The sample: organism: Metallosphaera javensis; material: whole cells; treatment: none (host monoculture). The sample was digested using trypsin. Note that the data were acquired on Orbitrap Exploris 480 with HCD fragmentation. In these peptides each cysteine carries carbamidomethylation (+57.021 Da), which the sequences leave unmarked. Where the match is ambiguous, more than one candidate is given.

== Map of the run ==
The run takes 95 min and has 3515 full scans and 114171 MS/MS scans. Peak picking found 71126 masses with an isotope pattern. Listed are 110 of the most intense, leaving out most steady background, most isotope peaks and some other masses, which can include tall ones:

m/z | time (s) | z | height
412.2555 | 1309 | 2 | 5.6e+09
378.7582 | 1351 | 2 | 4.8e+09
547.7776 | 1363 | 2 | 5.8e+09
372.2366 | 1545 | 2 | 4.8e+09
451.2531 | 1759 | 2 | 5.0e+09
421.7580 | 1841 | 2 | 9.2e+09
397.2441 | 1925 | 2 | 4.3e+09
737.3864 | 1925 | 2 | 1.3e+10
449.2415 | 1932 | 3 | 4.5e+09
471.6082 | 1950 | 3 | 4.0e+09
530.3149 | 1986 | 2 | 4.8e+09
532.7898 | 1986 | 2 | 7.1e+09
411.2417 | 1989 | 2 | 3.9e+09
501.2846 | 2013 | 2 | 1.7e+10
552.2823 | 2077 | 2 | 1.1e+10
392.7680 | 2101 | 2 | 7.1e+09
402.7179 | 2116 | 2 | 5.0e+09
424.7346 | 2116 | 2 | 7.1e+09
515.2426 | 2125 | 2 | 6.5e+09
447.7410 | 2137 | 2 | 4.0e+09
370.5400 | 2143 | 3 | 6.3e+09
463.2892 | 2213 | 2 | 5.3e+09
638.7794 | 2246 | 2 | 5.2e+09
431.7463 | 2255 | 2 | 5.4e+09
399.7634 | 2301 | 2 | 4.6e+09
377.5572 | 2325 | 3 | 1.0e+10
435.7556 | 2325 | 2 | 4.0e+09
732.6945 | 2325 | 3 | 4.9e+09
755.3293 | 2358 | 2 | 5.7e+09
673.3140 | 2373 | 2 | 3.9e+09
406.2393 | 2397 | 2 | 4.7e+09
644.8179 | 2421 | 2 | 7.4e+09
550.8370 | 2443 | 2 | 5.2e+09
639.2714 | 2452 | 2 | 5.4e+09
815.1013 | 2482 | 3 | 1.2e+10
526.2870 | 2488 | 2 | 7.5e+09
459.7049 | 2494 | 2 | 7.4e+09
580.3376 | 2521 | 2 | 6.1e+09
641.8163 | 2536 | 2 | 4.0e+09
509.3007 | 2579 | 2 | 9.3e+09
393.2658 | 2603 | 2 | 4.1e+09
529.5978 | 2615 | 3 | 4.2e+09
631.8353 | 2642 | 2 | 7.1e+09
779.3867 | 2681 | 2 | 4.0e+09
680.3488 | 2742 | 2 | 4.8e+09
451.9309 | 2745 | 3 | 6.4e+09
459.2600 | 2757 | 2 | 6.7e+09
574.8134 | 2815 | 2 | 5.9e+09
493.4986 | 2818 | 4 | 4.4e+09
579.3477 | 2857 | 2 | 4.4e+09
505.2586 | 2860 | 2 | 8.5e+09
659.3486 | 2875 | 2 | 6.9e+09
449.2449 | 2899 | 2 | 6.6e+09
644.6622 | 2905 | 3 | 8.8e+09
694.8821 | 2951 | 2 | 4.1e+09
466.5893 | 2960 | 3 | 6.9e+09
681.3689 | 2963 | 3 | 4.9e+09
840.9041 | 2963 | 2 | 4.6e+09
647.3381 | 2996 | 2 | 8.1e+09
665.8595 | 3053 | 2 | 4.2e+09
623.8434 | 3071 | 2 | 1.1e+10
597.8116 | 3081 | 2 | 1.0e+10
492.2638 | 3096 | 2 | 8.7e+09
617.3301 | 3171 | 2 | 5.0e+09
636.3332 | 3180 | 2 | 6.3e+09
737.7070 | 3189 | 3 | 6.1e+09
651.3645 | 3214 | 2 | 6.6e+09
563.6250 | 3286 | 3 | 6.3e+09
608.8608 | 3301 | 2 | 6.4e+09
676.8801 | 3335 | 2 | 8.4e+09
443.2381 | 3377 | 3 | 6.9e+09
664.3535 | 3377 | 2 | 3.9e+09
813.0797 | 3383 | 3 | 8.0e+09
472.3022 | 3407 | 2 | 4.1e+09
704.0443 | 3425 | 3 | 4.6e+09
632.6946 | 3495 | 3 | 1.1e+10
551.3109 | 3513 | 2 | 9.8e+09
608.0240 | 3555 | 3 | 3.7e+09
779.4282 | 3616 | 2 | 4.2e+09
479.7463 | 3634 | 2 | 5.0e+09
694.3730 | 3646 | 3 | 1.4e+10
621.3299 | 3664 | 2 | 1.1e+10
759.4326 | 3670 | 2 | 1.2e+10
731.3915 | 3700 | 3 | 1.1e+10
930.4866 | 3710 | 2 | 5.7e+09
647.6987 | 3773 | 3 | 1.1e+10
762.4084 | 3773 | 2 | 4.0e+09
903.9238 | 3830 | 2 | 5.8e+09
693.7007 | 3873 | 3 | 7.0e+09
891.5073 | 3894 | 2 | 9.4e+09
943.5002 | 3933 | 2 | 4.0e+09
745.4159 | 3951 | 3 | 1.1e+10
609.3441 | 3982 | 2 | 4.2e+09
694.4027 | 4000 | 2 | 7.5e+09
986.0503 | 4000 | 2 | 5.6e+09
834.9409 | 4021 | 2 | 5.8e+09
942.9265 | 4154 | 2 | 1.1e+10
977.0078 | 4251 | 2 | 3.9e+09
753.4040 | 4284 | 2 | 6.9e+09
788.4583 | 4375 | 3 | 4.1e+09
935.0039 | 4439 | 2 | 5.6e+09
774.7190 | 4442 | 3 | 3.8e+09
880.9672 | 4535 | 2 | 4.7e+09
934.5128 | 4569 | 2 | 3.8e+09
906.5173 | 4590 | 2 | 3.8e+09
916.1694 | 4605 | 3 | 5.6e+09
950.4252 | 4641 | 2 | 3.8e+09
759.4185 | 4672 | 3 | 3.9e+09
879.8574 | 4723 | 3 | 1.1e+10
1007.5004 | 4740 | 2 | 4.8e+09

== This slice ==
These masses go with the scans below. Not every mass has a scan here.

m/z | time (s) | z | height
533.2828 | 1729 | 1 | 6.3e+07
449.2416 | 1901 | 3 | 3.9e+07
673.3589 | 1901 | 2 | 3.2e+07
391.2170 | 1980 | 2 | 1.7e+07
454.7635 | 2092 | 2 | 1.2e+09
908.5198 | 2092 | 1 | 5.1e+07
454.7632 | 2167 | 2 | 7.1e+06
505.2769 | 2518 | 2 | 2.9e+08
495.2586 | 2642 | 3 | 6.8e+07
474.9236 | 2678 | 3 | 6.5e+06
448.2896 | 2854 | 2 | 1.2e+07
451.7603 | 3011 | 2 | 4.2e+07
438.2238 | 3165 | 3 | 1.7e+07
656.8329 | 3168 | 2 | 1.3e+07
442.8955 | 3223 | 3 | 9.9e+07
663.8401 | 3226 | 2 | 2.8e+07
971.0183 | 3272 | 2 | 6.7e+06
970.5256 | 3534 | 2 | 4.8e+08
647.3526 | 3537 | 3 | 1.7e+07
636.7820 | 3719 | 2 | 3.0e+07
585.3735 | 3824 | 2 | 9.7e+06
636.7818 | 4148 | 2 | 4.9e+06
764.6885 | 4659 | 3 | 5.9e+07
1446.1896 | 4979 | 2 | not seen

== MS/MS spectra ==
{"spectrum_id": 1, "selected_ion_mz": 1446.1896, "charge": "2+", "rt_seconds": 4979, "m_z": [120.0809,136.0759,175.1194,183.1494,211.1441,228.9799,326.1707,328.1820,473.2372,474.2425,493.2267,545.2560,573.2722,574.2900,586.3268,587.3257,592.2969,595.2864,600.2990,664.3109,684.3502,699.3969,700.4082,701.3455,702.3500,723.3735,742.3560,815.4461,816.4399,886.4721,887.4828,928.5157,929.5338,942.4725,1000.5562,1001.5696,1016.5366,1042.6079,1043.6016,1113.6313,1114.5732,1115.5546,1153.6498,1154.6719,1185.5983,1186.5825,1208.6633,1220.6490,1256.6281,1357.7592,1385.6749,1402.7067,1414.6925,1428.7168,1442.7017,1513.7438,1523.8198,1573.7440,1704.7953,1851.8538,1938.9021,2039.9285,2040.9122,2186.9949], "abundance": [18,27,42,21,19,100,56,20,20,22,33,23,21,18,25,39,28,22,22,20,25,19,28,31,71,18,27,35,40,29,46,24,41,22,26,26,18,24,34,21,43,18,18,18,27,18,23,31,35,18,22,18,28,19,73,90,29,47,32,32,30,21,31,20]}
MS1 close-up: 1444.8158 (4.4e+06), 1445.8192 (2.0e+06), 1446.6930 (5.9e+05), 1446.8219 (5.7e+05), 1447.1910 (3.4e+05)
Putative peptide: YTLDVLFTSFMMGEAAATTVFTTMSR
Posterior probability: 0.99
Annotation:
175.1194,y1
595.2864,y5
742.3560,y6
942.4725,y8
1114.5732,y10
1185.5983,y11
1256.6281,y12
1385.6749,y13
1442.7017,y14
1573.7440,y15
1704.7953,y16
1851.8538,y17
1938.9021,y18
2039.9285,y19
2186.9949,y20
493.2267,b4
592.2969,b5
574.2900,b5-H2O
120.0809,F immonium
136.0759,Y immonium

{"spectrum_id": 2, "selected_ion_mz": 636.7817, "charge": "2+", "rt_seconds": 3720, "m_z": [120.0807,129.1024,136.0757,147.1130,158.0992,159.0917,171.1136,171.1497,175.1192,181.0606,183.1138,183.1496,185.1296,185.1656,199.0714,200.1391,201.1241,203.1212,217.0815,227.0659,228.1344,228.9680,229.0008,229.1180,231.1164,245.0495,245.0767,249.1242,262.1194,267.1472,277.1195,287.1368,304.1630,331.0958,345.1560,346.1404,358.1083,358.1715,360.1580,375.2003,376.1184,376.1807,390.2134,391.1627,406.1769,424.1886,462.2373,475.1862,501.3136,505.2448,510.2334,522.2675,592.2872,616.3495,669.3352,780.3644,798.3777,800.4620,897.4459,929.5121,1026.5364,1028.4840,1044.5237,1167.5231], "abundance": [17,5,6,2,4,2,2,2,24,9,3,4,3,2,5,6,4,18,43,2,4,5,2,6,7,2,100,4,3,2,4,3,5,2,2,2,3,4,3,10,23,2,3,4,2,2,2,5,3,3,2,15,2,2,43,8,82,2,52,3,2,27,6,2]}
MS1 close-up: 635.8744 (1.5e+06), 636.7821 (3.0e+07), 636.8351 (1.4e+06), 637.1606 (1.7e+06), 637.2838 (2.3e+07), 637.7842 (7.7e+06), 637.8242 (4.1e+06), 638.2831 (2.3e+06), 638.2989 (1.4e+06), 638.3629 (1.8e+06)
Putative peptide: DEMVEFFAER
Posterior probability: 0.99
Annotation:
175.1192,y1
304.1630,y2
375.2003,y3
522.2675,y4
669.3352,y5
798.3777,y6
897.4459,y7
1028.4840,y8
245.0767,b2
376.1184,b3
475.1862,b4
287.1368,y2-NH3
358.1715,y3-NH3
505.2448,y4-NH3
780.3644,y6-H2O
227.0659,b2-H2O
358.1083,b3-H2O
217.0815,a2
201.1241,internal VE-CO
203.1212,internal MV-CO
229.1180,internal VE
231.1164,internal MV
249.1242,internal EF-CO
277.1195,internal EF
360.1580,internal EMV
406.1769,internal EFF-H2O
424.1886,internal EFF
120.0807,F immonium

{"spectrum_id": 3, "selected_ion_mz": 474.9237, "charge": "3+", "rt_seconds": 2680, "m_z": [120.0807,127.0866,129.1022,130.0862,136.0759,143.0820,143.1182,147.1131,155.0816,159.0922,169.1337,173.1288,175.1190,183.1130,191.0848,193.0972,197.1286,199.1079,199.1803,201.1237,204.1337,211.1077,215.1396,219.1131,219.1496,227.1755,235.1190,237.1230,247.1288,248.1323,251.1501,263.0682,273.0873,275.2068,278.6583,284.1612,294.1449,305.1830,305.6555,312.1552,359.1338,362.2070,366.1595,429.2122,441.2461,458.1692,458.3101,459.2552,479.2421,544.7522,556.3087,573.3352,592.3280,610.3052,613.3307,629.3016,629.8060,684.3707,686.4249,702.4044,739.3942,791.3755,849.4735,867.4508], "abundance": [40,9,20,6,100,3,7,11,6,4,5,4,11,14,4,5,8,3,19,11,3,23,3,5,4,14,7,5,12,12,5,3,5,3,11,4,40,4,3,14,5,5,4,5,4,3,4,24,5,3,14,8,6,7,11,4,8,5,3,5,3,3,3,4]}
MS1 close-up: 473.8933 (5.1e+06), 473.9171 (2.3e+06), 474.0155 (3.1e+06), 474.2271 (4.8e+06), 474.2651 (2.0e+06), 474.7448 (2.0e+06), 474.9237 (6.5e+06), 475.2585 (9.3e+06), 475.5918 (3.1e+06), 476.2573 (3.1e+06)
Putative peptide: MPHLLFAGPPGTGK
Posterior probability: 0.99
Annotation:
147.1131,y1
204.1337,y2
305.1830,y3
362.2070,y4
459.2552,y5
556.3087,y6
278.6583,y6++
613.3307,y7
684.3707,y8
366.1595,b3
479.2421,b4
592.3280,b5
739.3942,b6
867.4508,b8
129.1022,y1-H2O
130.0862,y1-NH3
441.2461,y5-H2O
120.0807,F immonium

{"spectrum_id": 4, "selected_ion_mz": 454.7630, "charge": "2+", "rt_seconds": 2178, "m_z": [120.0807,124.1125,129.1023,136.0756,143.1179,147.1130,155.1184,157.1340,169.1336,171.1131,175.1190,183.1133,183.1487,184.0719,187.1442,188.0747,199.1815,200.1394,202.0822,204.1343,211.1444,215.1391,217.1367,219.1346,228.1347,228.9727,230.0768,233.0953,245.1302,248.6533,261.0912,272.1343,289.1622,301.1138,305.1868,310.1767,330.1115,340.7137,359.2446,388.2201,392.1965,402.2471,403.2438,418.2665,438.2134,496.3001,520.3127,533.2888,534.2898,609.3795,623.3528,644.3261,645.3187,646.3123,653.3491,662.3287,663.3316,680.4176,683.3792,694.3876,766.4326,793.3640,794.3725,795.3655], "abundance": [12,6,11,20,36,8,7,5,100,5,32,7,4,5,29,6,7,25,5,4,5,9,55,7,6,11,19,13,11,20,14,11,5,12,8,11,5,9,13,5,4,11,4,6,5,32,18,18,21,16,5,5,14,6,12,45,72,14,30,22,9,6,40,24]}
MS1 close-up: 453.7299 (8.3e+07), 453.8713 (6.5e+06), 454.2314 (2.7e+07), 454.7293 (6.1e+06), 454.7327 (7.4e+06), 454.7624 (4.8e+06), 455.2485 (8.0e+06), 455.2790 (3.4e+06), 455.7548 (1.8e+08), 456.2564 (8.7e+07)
Putative peptide: TLALTAYR
Posterior probability: 0.90
Annotation:
175.1190,y1
623.3528,y5
694.3876,y6
215.1391,b2
392.1965,y3-NH3
187.1442,a2
136.0756,Y immonium

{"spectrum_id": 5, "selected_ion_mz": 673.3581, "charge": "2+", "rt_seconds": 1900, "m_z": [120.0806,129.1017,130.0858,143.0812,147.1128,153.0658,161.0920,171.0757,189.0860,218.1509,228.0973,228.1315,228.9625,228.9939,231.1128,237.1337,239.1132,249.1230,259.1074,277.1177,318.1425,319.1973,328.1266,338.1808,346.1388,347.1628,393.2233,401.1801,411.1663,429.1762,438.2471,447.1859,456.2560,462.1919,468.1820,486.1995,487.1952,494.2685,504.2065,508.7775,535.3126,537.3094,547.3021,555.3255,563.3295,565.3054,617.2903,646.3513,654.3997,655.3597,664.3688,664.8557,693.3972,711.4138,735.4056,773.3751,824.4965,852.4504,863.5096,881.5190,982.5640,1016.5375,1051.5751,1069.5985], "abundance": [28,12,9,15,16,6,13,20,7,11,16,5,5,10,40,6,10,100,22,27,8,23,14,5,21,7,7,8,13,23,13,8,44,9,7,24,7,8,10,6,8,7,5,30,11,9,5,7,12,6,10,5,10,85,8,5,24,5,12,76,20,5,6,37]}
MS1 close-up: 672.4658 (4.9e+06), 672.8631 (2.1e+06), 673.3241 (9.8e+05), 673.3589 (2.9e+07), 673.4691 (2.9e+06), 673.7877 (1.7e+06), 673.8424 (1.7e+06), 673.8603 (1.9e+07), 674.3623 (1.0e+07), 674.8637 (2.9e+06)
Putative peptide: EFSTGLGVVHTAK
Posterior probability: 0.99
Annotation:
147.1128,y1
218.1509,y2
319.1973,y3
456.2560,y4
555.3255,y5
711.4138,y7
824.4965,y8
881.5190,y9
982.5640,y10
1069.5985,y11
277.1177,b2
129.1017,y1-H2O
130.0858,y1-NH3
438.2471,y4-H2O
537.3094,y5-H2O
693.3972,y7-H2O
863.5096,y9-H2O
259.1074,b2-H2O
346.1388,b3-H2O
447.1859,b4-H2O
504.2065,b5-H2O
617.2903,b6-H2O
773.3751,b8-H2O
249.1230,a2
161.0920,internal ST-CO
171.0757,internal ST-H2O
189.0860,internal ST
237.1337,internal VH
239.1132,internal HT
338.1808,internal VHT
393.2233,internal GVVH
120.0806,F immonium

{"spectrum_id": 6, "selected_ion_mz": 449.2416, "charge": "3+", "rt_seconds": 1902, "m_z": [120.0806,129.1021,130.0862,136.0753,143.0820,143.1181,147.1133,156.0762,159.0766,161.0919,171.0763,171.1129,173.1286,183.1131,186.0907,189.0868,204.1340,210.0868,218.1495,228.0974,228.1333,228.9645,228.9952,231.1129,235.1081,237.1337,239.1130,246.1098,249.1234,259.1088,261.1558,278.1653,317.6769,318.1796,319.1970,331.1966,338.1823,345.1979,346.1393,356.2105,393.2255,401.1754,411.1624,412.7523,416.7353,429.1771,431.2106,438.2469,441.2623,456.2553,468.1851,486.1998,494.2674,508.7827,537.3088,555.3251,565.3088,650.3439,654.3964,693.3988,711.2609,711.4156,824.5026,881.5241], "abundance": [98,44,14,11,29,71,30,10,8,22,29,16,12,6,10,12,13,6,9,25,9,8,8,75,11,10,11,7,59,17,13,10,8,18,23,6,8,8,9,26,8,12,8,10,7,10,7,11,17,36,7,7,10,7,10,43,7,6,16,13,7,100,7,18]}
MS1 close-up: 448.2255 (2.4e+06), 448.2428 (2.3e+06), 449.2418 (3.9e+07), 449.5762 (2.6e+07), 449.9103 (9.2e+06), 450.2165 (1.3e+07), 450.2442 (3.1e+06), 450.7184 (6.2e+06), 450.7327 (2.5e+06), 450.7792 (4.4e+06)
The same neutral mass as scan 5, in a different charge state and at about the same time. The peaks in common include that scan's y1, y2, y3, y4, y5, y7, y8 and y9.
Putative peptide: EFSTGLGVVHTAK
Posterior probability: 0.99
Annotation:
147.1133,y1
218.1495,y2
319.1970,y3
456.2553,y4
555.3251,y5
278.1653,y5++
654.3964,y6
711.4156,y7
356.2105,y7++
824.5026,y8
412.7523,y8++
881.5241,y9
441.2623,y9++
129.1021,y1-H2O
130.0862,y1-NH3
438.2469,y4-H2O
537.3088,y5-H2O
693.3988,y7-H2O
259.1088,b2-H2O
346.1393,b3-H2O
249.1234,a2
143.1181,internal GL-CO
159.0766,internal TG
161.0919,internal ST-CO
171.0763,internal ST-H2O
171.1129,internal GL
189.0868,internal ST
228.0974,internal STG-H2O
228.1333,internal GLG
235.1081,internal FS
237.1337,internal VH
239.1130,internal HT
246.1098,internal STG
338.1823,internal VHT
393.2255,internal GVVH
120.0806,F immonium

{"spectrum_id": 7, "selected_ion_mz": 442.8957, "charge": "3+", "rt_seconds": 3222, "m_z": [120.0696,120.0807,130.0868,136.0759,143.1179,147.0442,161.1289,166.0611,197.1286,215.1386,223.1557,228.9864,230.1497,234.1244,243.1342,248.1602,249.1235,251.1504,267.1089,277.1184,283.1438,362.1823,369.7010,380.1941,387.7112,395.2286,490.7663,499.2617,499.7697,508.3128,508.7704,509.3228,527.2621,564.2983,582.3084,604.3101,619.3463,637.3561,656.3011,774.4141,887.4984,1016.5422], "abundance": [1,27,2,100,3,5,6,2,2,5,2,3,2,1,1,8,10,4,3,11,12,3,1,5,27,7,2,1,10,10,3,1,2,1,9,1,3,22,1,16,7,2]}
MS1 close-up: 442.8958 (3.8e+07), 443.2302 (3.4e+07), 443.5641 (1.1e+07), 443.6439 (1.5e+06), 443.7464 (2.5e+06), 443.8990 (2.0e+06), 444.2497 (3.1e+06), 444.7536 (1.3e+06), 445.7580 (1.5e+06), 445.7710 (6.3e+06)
Putative peptide: no confident match

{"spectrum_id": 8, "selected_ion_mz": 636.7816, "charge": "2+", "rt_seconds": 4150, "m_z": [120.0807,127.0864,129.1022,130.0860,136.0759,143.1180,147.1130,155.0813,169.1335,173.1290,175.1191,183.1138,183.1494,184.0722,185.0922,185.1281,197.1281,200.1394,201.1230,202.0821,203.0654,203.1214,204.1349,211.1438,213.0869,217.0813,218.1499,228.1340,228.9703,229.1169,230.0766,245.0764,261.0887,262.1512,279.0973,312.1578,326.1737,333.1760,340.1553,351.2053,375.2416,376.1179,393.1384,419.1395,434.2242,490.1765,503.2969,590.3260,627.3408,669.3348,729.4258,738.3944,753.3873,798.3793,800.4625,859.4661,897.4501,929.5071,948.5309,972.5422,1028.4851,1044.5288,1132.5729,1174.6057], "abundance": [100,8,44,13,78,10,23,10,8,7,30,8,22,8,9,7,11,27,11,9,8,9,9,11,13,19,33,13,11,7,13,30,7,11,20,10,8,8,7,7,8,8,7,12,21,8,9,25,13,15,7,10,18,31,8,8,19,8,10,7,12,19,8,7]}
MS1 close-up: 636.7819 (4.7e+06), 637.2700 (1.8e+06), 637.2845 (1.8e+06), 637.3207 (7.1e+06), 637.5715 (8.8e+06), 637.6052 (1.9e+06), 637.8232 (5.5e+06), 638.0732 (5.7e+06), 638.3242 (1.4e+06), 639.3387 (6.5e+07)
The same precursor as scan 2, but 7 min later. The peaks in common include scan 2's b2, b3, y1, y5, y6, y7 and y8.
Putative peptide: DEMVEFFAER
Posterior probability: 0.98
Annotation:
175.1191,y1
669.3348,y5
798.3793,y6
897.4501,y7
1028.4851,y8
245.0764,b2
376.1179,b3
217.0813,a2
120.0807,F immonium

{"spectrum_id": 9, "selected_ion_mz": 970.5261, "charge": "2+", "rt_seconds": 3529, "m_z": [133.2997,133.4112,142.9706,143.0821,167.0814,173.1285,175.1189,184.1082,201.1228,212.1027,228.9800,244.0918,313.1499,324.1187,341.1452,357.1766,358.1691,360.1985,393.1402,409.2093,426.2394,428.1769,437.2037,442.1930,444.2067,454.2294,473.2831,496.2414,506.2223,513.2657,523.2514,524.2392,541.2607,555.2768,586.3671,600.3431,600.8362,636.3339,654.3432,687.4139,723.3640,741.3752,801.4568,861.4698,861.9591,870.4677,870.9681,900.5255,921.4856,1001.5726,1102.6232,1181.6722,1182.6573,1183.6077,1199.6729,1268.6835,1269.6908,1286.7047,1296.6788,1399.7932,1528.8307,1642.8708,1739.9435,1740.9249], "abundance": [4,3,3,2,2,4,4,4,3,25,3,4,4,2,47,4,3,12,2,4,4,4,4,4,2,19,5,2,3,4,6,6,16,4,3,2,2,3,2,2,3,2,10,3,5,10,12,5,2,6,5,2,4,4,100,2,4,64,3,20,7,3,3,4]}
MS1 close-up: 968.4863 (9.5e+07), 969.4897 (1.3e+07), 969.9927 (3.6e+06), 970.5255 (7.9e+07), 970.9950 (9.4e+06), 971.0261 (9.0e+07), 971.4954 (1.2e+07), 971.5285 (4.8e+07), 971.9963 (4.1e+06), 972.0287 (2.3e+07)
Putative peptide: VTPSQLSPESINSLIAQR
Posterior probability: 0.90
Annotation:
175.1189,y1
687.4139,y6
801.4568,y7
1001.5726,y9
1642.8708,y15
870.4677,y16++
201.1228,b2
513.2657,b5
1296.6788,y12-H2O
861.4698,y16-H2O++
861.9591,y16-NH3++
496.2414,b5-NH3
173.1285,a2
870.9681,y16++ isotope

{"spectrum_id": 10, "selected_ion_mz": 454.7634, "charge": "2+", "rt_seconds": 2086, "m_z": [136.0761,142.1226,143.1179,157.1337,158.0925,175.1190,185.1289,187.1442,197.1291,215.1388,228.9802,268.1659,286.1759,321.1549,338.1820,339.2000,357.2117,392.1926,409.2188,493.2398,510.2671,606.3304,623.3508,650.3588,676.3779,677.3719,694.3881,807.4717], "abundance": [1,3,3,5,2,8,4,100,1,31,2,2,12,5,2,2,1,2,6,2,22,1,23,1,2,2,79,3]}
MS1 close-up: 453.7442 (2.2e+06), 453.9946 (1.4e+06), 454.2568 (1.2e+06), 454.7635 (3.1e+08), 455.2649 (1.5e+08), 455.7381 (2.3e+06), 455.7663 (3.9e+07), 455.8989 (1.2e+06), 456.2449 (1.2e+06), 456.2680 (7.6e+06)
The same precursor as scan 4, but 2 min earlier. Shared peaks include that scan's b2, y1, y5 and y6.
Putative peptide: TLALTAYR
Posterior probability: 0.99
Annotation:
175.1190,y1
338.1820,y2
409.2188,y3
510.2671,y4
623.3508,y5
694.3881,y6
807.4717,y7
215.1388,b2
286.1759,b3
158.0925,y1-NH3
321.1549,y2-NH3
392.1926,y3-NH3
493.2398,y4-NH3
606.3304,y5-NH3
676.3779,y6-H2O
197.1291,b2-H2O
268.1659,b3-H2O
187.1442,a2
157.1337,internal LA-CO
185.1289,internal LA
357.2117,internal ALTA
136.0761,Y immonium

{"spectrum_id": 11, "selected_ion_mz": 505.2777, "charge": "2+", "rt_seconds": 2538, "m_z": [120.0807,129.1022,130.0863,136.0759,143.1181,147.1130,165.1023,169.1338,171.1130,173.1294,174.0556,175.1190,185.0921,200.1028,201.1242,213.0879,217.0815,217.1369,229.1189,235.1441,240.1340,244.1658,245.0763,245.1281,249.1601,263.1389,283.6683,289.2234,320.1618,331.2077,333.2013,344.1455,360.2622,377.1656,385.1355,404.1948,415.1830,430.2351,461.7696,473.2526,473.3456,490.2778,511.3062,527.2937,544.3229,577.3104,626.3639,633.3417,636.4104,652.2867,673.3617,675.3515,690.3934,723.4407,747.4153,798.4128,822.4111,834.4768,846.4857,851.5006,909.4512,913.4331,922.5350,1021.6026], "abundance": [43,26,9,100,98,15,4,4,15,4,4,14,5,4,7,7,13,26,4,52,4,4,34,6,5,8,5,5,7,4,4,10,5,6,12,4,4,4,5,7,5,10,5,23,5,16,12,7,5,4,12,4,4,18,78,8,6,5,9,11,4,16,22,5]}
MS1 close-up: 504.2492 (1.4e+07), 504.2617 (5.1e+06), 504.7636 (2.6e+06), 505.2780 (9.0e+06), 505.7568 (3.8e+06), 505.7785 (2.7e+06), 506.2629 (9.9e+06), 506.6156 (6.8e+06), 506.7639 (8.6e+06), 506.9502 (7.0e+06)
Putative peptide: YVGLSPAFR
Posterior probability: 0.99
Annotation:
175.1190,y1
490.2778,y4
577.3104,y5
690.3934,y6
747.4153,y7
846.4857,y8
263.1389,b2
320.1618,b3
473.2526,y4-NH3
673.3617,y6-NH3
245.1281,b2-H2O
235.1441,a2
143.1181,internal GL-CO
171.1130,internal GL
173.1294,internal LS-CO
185.0921,internal SP
201.1242,internal LS
120.0807,F immonium
136.0759,Y immonium

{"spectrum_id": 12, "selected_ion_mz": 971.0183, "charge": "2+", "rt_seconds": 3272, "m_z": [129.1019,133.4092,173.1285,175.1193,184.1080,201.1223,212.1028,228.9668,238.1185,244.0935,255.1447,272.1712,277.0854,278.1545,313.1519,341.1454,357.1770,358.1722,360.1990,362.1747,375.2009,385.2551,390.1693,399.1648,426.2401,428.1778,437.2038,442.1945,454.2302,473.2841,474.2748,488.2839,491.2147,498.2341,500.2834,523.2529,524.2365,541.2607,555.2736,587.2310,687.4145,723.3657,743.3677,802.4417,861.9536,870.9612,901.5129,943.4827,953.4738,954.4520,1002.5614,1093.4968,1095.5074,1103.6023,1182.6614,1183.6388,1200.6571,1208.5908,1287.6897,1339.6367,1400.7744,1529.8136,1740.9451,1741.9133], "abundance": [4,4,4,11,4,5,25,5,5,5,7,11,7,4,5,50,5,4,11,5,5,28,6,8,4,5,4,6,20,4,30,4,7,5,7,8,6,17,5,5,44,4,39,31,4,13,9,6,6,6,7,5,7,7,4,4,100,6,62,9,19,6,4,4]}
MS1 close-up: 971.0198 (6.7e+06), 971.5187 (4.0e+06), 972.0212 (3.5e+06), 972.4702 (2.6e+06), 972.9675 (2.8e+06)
Against scan 9, this peptide measures about 0.98 Da heavier. Shared peaks include that scan's b2 and y1. Moved by the same mass, divided by the ion's charge: scan 9's y7 to 802.4417, y9 to 1002.5614, y16++ to 870.9612.
Putative peptide: VTPSQLSPESINSLIAQ(deam)R
Posterior probability: 0.60
Annotation:
175.1193,y1
375.2009,y3
488.2839,y4
802.4417,y7
1002.5614,y9
870.9612,y16++
201.1223,b2
358.1722,y3-NH3
861.9536,y16-H2O++
173.1285,a2

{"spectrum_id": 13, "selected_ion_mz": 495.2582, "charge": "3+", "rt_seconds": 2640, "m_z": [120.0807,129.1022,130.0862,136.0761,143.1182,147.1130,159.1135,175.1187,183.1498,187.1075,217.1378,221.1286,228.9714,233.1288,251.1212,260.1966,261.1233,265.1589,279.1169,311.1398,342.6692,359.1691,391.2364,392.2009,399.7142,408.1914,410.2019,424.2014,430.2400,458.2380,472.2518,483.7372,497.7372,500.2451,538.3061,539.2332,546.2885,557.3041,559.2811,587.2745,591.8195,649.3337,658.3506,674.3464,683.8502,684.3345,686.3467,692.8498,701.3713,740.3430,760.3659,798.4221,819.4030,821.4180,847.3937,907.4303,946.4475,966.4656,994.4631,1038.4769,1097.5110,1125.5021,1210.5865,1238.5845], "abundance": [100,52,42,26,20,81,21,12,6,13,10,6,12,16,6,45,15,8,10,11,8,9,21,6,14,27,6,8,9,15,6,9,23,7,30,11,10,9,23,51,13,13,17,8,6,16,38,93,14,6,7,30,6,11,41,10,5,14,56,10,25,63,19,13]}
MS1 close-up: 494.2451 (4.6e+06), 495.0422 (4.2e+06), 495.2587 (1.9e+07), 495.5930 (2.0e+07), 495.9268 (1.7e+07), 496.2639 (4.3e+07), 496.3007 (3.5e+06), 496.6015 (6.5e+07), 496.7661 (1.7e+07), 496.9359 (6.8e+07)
Putative peptide: unassigned

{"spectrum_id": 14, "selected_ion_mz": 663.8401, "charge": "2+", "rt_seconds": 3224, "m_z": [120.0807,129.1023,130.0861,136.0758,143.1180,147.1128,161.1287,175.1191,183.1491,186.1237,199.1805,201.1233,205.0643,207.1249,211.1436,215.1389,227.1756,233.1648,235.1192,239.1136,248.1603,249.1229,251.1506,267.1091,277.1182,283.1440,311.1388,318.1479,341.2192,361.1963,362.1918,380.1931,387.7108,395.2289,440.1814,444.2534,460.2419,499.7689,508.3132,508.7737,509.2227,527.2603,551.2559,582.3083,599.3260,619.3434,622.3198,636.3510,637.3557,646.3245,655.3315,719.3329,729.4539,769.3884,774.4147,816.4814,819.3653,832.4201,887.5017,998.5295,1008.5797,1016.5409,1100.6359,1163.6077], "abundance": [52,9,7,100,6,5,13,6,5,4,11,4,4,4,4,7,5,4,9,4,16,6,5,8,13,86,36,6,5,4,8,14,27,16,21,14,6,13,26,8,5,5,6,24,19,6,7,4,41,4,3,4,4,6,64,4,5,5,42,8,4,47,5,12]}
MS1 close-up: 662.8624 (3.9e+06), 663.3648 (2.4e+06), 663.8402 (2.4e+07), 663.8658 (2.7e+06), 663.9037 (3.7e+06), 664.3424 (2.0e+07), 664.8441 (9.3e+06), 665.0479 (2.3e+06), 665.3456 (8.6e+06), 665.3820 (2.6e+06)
Putative peptide: none found

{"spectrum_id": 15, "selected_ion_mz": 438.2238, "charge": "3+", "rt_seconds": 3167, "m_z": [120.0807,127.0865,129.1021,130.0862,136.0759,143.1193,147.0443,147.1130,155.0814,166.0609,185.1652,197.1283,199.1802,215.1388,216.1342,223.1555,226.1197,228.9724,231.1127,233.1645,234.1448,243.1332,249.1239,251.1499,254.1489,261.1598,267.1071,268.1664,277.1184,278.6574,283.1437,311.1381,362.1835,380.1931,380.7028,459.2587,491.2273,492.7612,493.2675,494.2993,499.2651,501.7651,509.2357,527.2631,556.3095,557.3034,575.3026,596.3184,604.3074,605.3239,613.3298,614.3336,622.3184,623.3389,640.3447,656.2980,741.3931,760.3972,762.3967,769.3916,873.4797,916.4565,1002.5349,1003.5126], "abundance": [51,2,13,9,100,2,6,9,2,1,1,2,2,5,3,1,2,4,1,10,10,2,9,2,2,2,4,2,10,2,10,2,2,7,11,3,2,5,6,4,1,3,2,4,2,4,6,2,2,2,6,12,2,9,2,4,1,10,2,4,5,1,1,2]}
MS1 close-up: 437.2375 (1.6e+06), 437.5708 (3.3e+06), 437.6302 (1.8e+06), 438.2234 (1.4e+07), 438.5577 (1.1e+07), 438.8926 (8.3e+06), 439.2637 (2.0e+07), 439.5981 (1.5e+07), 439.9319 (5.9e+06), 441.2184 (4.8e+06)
Putative peptide: YFELHEIFSK
Posterior probability: 0.99
Annotation:
147.1130,y1
234.1448,y2
494.2993,y4
623.3389,y5
760.3972,y6
380.7028,y6++
873.4797,y7
1002.5349,y8
501.7651,y8++
575.3026,y9++
311.1381,b2
129.1021,y1-H2O
130.0862,y1-NH3
216.1342,y2-H2O
605.3239,y5-H2O
492.7612,y8-H2O++
283.1437,a2
215.1388,internal EL-CO
223.1555,internal LH-CO
233.1645,internal IF-CO
243.1332,internal EL
249.1239,internal FE-CO
251.1499,internal LH
261.1598,internal IF
267.1071,internal HE
277.1184,internal FE
362.1835,internal ELH-H2O
380.1931,internal ELH
509.2357,internal ELHE
527.2631,internal FELH
120.0807,F immonium
136.0759,Y immonium
493.2675,y8-H2O++ isotope

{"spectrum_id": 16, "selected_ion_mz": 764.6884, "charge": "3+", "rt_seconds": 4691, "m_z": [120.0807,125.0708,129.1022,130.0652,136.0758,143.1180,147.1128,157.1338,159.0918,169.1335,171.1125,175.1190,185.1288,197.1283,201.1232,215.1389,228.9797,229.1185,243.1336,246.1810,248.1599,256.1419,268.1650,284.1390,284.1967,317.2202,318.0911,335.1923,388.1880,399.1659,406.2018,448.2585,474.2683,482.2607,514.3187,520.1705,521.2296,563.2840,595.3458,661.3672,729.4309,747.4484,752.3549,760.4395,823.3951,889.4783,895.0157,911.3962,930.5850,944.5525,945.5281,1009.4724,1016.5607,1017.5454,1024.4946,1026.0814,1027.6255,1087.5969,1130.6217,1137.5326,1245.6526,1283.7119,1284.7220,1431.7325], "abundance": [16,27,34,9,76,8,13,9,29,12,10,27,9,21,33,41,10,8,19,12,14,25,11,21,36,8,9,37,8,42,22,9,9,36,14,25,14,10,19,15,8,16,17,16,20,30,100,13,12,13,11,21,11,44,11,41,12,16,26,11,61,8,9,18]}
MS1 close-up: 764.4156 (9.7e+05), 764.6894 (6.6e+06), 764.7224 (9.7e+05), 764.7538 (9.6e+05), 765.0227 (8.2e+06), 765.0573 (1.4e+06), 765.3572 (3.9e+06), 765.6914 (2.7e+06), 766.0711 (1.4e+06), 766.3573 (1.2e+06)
Putative peptide: DHTSWLGNIMQWAYDEAVR
Posterior probability: 0.90
Annotation:
175.1190,y1
474.2683,y4
752.3549,y6
823.3951,y7
1009.4724,y8
1137.5326,y9
911.3962,b8
1024.4946,b9
136.0758,Y immonium
159.0918,W immonium

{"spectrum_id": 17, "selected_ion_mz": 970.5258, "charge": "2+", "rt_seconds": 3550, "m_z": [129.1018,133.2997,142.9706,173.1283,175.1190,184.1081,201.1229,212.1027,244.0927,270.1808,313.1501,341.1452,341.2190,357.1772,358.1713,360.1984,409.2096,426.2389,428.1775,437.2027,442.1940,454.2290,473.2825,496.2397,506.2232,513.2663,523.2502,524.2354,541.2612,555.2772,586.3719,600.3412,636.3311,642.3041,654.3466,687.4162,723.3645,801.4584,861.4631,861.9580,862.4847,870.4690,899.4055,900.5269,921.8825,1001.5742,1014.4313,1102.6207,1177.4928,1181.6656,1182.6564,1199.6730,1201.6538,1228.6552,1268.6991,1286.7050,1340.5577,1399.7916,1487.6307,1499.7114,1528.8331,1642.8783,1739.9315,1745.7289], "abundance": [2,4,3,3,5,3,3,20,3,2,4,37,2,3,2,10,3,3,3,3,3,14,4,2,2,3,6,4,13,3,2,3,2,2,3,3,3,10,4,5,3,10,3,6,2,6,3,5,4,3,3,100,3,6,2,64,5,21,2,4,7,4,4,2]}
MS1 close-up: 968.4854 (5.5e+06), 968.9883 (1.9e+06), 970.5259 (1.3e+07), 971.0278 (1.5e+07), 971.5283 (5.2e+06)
Same precursor as scan 9 and at about the same time. The peaks in common include scan 9's b2, b5, y1, y6, y7, y9, y15 and y16++.
Putative peptide: VTPSQLSPESINSLIAQR
Posterior probability: 0.90
Annotation:
175.1190,y1
687.4162,y6
801.4584,y7
1001.5742,y9
1642.8783,y15
1739.9315,y16
870.4690,y16++
201.1229,b2
513.2663,b5
861.4631,y16-H2O++
861.9580,y16-NH3++
496.2397,b5-NH3
173.1283,a2
270.1808,a3

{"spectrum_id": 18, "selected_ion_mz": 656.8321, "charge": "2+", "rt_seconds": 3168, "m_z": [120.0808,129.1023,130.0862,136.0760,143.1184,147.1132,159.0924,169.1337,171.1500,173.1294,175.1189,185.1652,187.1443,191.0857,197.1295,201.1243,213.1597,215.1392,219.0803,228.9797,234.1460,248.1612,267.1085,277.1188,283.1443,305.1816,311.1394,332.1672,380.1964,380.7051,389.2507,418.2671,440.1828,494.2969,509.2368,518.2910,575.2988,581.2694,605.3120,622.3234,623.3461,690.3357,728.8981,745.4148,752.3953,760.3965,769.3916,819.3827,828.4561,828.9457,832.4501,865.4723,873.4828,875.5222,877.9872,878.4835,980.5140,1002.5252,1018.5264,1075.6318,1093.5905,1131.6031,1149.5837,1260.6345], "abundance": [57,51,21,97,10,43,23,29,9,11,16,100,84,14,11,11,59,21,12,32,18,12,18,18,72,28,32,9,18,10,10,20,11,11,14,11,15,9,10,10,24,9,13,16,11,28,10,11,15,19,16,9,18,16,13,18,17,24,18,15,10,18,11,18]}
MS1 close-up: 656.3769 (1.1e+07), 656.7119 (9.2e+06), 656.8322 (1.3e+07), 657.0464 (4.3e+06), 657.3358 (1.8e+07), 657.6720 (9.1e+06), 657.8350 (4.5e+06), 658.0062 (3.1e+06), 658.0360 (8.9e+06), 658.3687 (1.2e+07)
Same neutral mass as scan 15, in a different charge state and at about the same time. Recurring here: scan 15's y2, y4, y5, y6, y6++, y7, y8 and y9++.
Putative peptide: YFELHEIFSK
Posterior probability: 0.99
Annotation:
147.1132,y1
234.1460,y2
494.2969,y4
623.3461,y5
760.3965,y6
380.7051,y6++
873.4828,y7
1002.5252,y8
1149.5837,y9
575.2988,y9++
311.1394,b2
440.1828,b3
690.3357,b5
819.3827,b6
129.1023,y1-H2O
130.0862,y1-NH3
1131.6031,y9-H2O
283.1443,a2
380.1964,internal ELH
509.2368,internal ELHE
120.0808,F immonium
136.0760,Y immonium

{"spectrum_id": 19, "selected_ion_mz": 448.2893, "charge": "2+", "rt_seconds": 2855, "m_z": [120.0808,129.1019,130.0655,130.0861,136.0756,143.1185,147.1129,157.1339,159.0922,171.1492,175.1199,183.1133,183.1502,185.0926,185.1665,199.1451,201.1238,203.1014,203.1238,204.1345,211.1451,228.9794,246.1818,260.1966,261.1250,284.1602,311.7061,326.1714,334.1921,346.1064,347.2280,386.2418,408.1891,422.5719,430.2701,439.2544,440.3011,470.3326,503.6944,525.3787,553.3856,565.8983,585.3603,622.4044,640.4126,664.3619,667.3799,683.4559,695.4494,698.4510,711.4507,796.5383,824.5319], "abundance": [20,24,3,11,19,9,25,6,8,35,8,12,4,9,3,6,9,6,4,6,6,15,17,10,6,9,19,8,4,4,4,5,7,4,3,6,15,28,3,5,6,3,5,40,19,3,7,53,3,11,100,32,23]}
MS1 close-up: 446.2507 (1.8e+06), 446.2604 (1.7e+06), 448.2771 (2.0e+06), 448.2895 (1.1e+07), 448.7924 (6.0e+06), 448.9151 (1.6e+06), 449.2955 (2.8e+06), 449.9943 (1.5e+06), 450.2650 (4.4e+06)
Putative peptide: not identified

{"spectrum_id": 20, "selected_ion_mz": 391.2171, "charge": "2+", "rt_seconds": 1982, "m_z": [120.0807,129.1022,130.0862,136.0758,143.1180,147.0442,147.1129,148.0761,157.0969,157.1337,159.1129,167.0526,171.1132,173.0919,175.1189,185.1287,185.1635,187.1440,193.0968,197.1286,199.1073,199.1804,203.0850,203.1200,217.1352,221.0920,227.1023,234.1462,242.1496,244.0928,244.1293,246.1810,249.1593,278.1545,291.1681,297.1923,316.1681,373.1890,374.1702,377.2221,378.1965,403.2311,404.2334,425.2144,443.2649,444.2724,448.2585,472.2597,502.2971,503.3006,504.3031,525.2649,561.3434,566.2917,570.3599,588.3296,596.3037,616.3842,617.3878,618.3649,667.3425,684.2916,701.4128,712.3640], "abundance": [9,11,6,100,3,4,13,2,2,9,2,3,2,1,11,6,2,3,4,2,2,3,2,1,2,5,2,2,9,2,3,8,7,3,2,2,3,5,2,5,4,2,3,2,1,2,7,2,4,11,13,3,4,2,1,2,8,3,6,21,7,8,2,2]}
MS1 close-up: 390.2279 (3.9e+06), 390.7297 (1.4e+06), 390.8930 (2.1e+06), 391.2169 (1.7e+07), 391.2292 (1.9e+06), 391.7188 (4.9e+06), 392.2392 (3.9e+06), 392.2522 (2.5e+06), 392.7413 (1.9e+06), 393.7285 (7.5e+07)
Putative peptide: YGLAMVK
Posterior probability: 0.99
Annotation:
147.1129,y1
246.1810,y2
377.2221,y3
448.2585,y4
561.3434,y5
618.3649,y6
221.0920,b2
129.1022,y1-H2O
130.0862,y1-NH3
316.1681,b3-H2O
193.0968,a2
143.1180,internal GL-CO
157.1337,internal LA-CO
171.1132,internal GL
185.1287,internal LA
203.0850,internal AM
242.1496,internal GLA
373.1890,internal GLAM
136.0758,Y immonium

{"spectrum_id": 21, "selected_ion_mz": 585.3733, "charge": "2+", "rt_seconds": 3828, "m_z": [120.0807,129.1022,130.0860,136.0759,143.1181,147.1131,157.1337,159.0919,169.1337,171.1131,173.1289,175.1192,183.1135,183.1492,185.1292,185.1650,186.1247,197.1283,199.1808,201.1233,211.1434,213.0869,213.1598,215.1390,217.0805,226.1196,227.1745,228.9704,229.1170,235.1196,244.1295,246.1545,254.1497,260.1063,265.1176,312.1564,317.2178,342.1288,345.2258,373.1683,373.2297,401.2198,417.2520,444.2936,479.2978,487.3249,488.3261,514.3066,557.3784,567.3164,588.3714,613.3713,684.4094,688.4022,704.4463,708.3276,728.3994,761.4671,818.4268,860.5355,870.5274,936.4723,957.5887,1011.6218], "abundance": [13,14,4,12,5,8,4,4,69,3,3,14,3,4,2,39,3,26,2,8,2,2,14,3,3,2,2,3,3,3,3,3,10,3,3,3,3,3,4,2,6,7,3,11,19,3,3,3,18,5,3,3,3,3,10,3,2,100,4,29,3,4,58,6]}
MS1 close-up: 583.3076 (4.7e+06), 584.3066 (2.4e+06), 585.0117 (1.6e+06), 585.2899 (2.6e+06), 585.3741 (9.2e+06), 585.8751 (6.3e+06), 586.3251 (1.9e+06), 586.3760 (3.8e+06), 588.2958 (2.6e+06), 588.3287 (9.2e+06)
Putative peptide: VIPVGFIVVAR
Posterior probability: 0.99
Annotation:
175.1192,y1
246.1545,y2
345.2258,y3
444.2936,y4
557.3784,y5
704.4463,y6
761.4671,y7
860.5355,y8
957.5887,y9
479.2978,y9++
213.1598,b2
613.3713,b6
185.1650,a2
143.1181,internal VA-CO
169.1337,internal PV-CO
171.1131,internal VA
183.1492,internal IP-CO
197.1283,internal PV
211.1434,internal IP
254.1497,internal PVG
401.2198,internal PVGF
417.2520,internal VGFI
514.3066,internal PVGFI
120.0807,F immonium

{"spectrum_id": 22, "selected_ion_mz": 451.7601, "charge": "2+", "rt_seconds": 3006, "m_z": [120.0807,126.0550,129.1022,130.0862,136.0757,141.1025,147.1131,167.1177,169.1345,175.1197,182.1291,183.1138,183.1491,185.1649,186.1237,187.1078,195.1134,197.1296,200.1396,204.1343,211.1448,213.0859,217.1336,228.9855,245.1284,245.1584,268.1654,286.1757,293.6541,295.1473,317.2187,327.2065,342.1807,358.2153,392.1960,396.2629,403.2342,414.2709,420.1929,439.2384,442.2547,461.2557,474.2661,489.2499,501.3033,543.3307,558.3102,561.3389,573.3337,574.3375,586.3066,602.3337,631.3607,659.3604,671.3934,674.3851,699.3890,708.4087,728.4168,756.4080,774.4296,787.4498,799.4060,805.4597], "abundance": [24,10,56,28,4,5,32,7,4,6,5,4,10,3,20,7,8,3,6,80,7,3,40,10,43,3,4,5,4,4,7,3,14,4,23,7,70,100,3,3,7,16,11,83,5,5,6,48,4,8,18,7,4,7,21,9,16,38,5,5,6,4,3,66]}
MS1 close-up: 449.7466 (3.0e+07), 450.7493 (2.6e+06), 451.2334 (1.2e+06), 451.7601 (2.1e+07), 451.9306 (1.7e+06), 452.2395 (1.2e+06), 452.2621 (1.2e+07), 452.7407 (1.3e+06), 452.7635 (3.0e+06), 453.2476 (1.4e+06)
Putative peptide: PPFFPIGK
Posterior probability: 0.99
Annotation:
147.1131,y1
204.1343,y2
317.2187,y3
414.2709,y4
561.3389,y5
708.4087,y6
805.4597,y7
403.2342,y7++
195.1134,b2
342.1807,b3
489.2499,b4
586.3066,b5
699.3890,b6
756.4080,b7
129.1022,y1-H2O
130.0862,y1-NH3
186.1237,y2-H2O
187.1078,y2-NH3
396.2629,y4-H2O
167.1177,a2
461.2557,a4
558.3102,a5
671.3934,a6
728.4168,a7
183.1491,internal PI-CO
211.1448,internal PI
217.1336,internal PF-CO
245.1284,internal PF
268.1654,internal PIG
358.2153,internal FPI
392.1960,internal PFF
602.3337,internal PFFPI
659.3604,internal PFFPIG
120.0807,F immonium

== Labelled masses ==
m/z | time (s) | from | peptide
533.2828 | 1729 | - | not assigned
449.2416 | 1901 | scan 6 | EFSTGLGVVHTAK
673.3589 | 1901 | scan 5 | EFSTGLGVVHTAK
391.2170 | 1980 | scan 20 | YGLAMVK
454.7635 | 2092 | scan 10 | TLALTAYR
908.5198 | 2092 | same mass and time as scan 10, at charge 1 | TLALTAYR
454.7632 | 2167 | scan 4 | TLALTAYR
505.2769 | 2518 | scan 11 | YVGLSPAFR
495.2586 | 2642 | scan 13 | not assigned
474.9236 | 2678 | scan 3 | MPHLLFAGPPGTGK
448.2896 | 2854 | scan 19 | not assigned
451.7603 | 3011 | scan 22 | PPFFPIGK
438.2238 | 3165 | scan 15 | YFELHEIFSK
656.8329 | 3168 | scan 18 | YFELHEIFSK
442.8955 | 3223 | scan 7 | not assigned
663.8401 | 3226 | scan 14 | not assigned
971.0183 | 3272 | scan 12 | VTPSQLSPESINSLIAQ(deam)R (uncertain)
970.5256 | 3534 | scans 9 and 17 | VTPSQLSPESINSLIAQR
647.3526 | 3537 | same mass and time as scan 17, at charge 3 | VTPSQLSPESINSLIAQR
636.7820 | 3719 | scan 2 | DEMVEFFAER
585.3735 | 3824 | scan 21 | VIPVGFIVVAR
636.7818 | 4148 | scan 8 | DEMVEFFAER
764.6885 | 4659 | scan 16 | DHTSWLGNIMQWAYDEAVR
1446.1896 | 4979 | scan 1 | YTLDVLFTSFMMGEAAATTVFTTMSR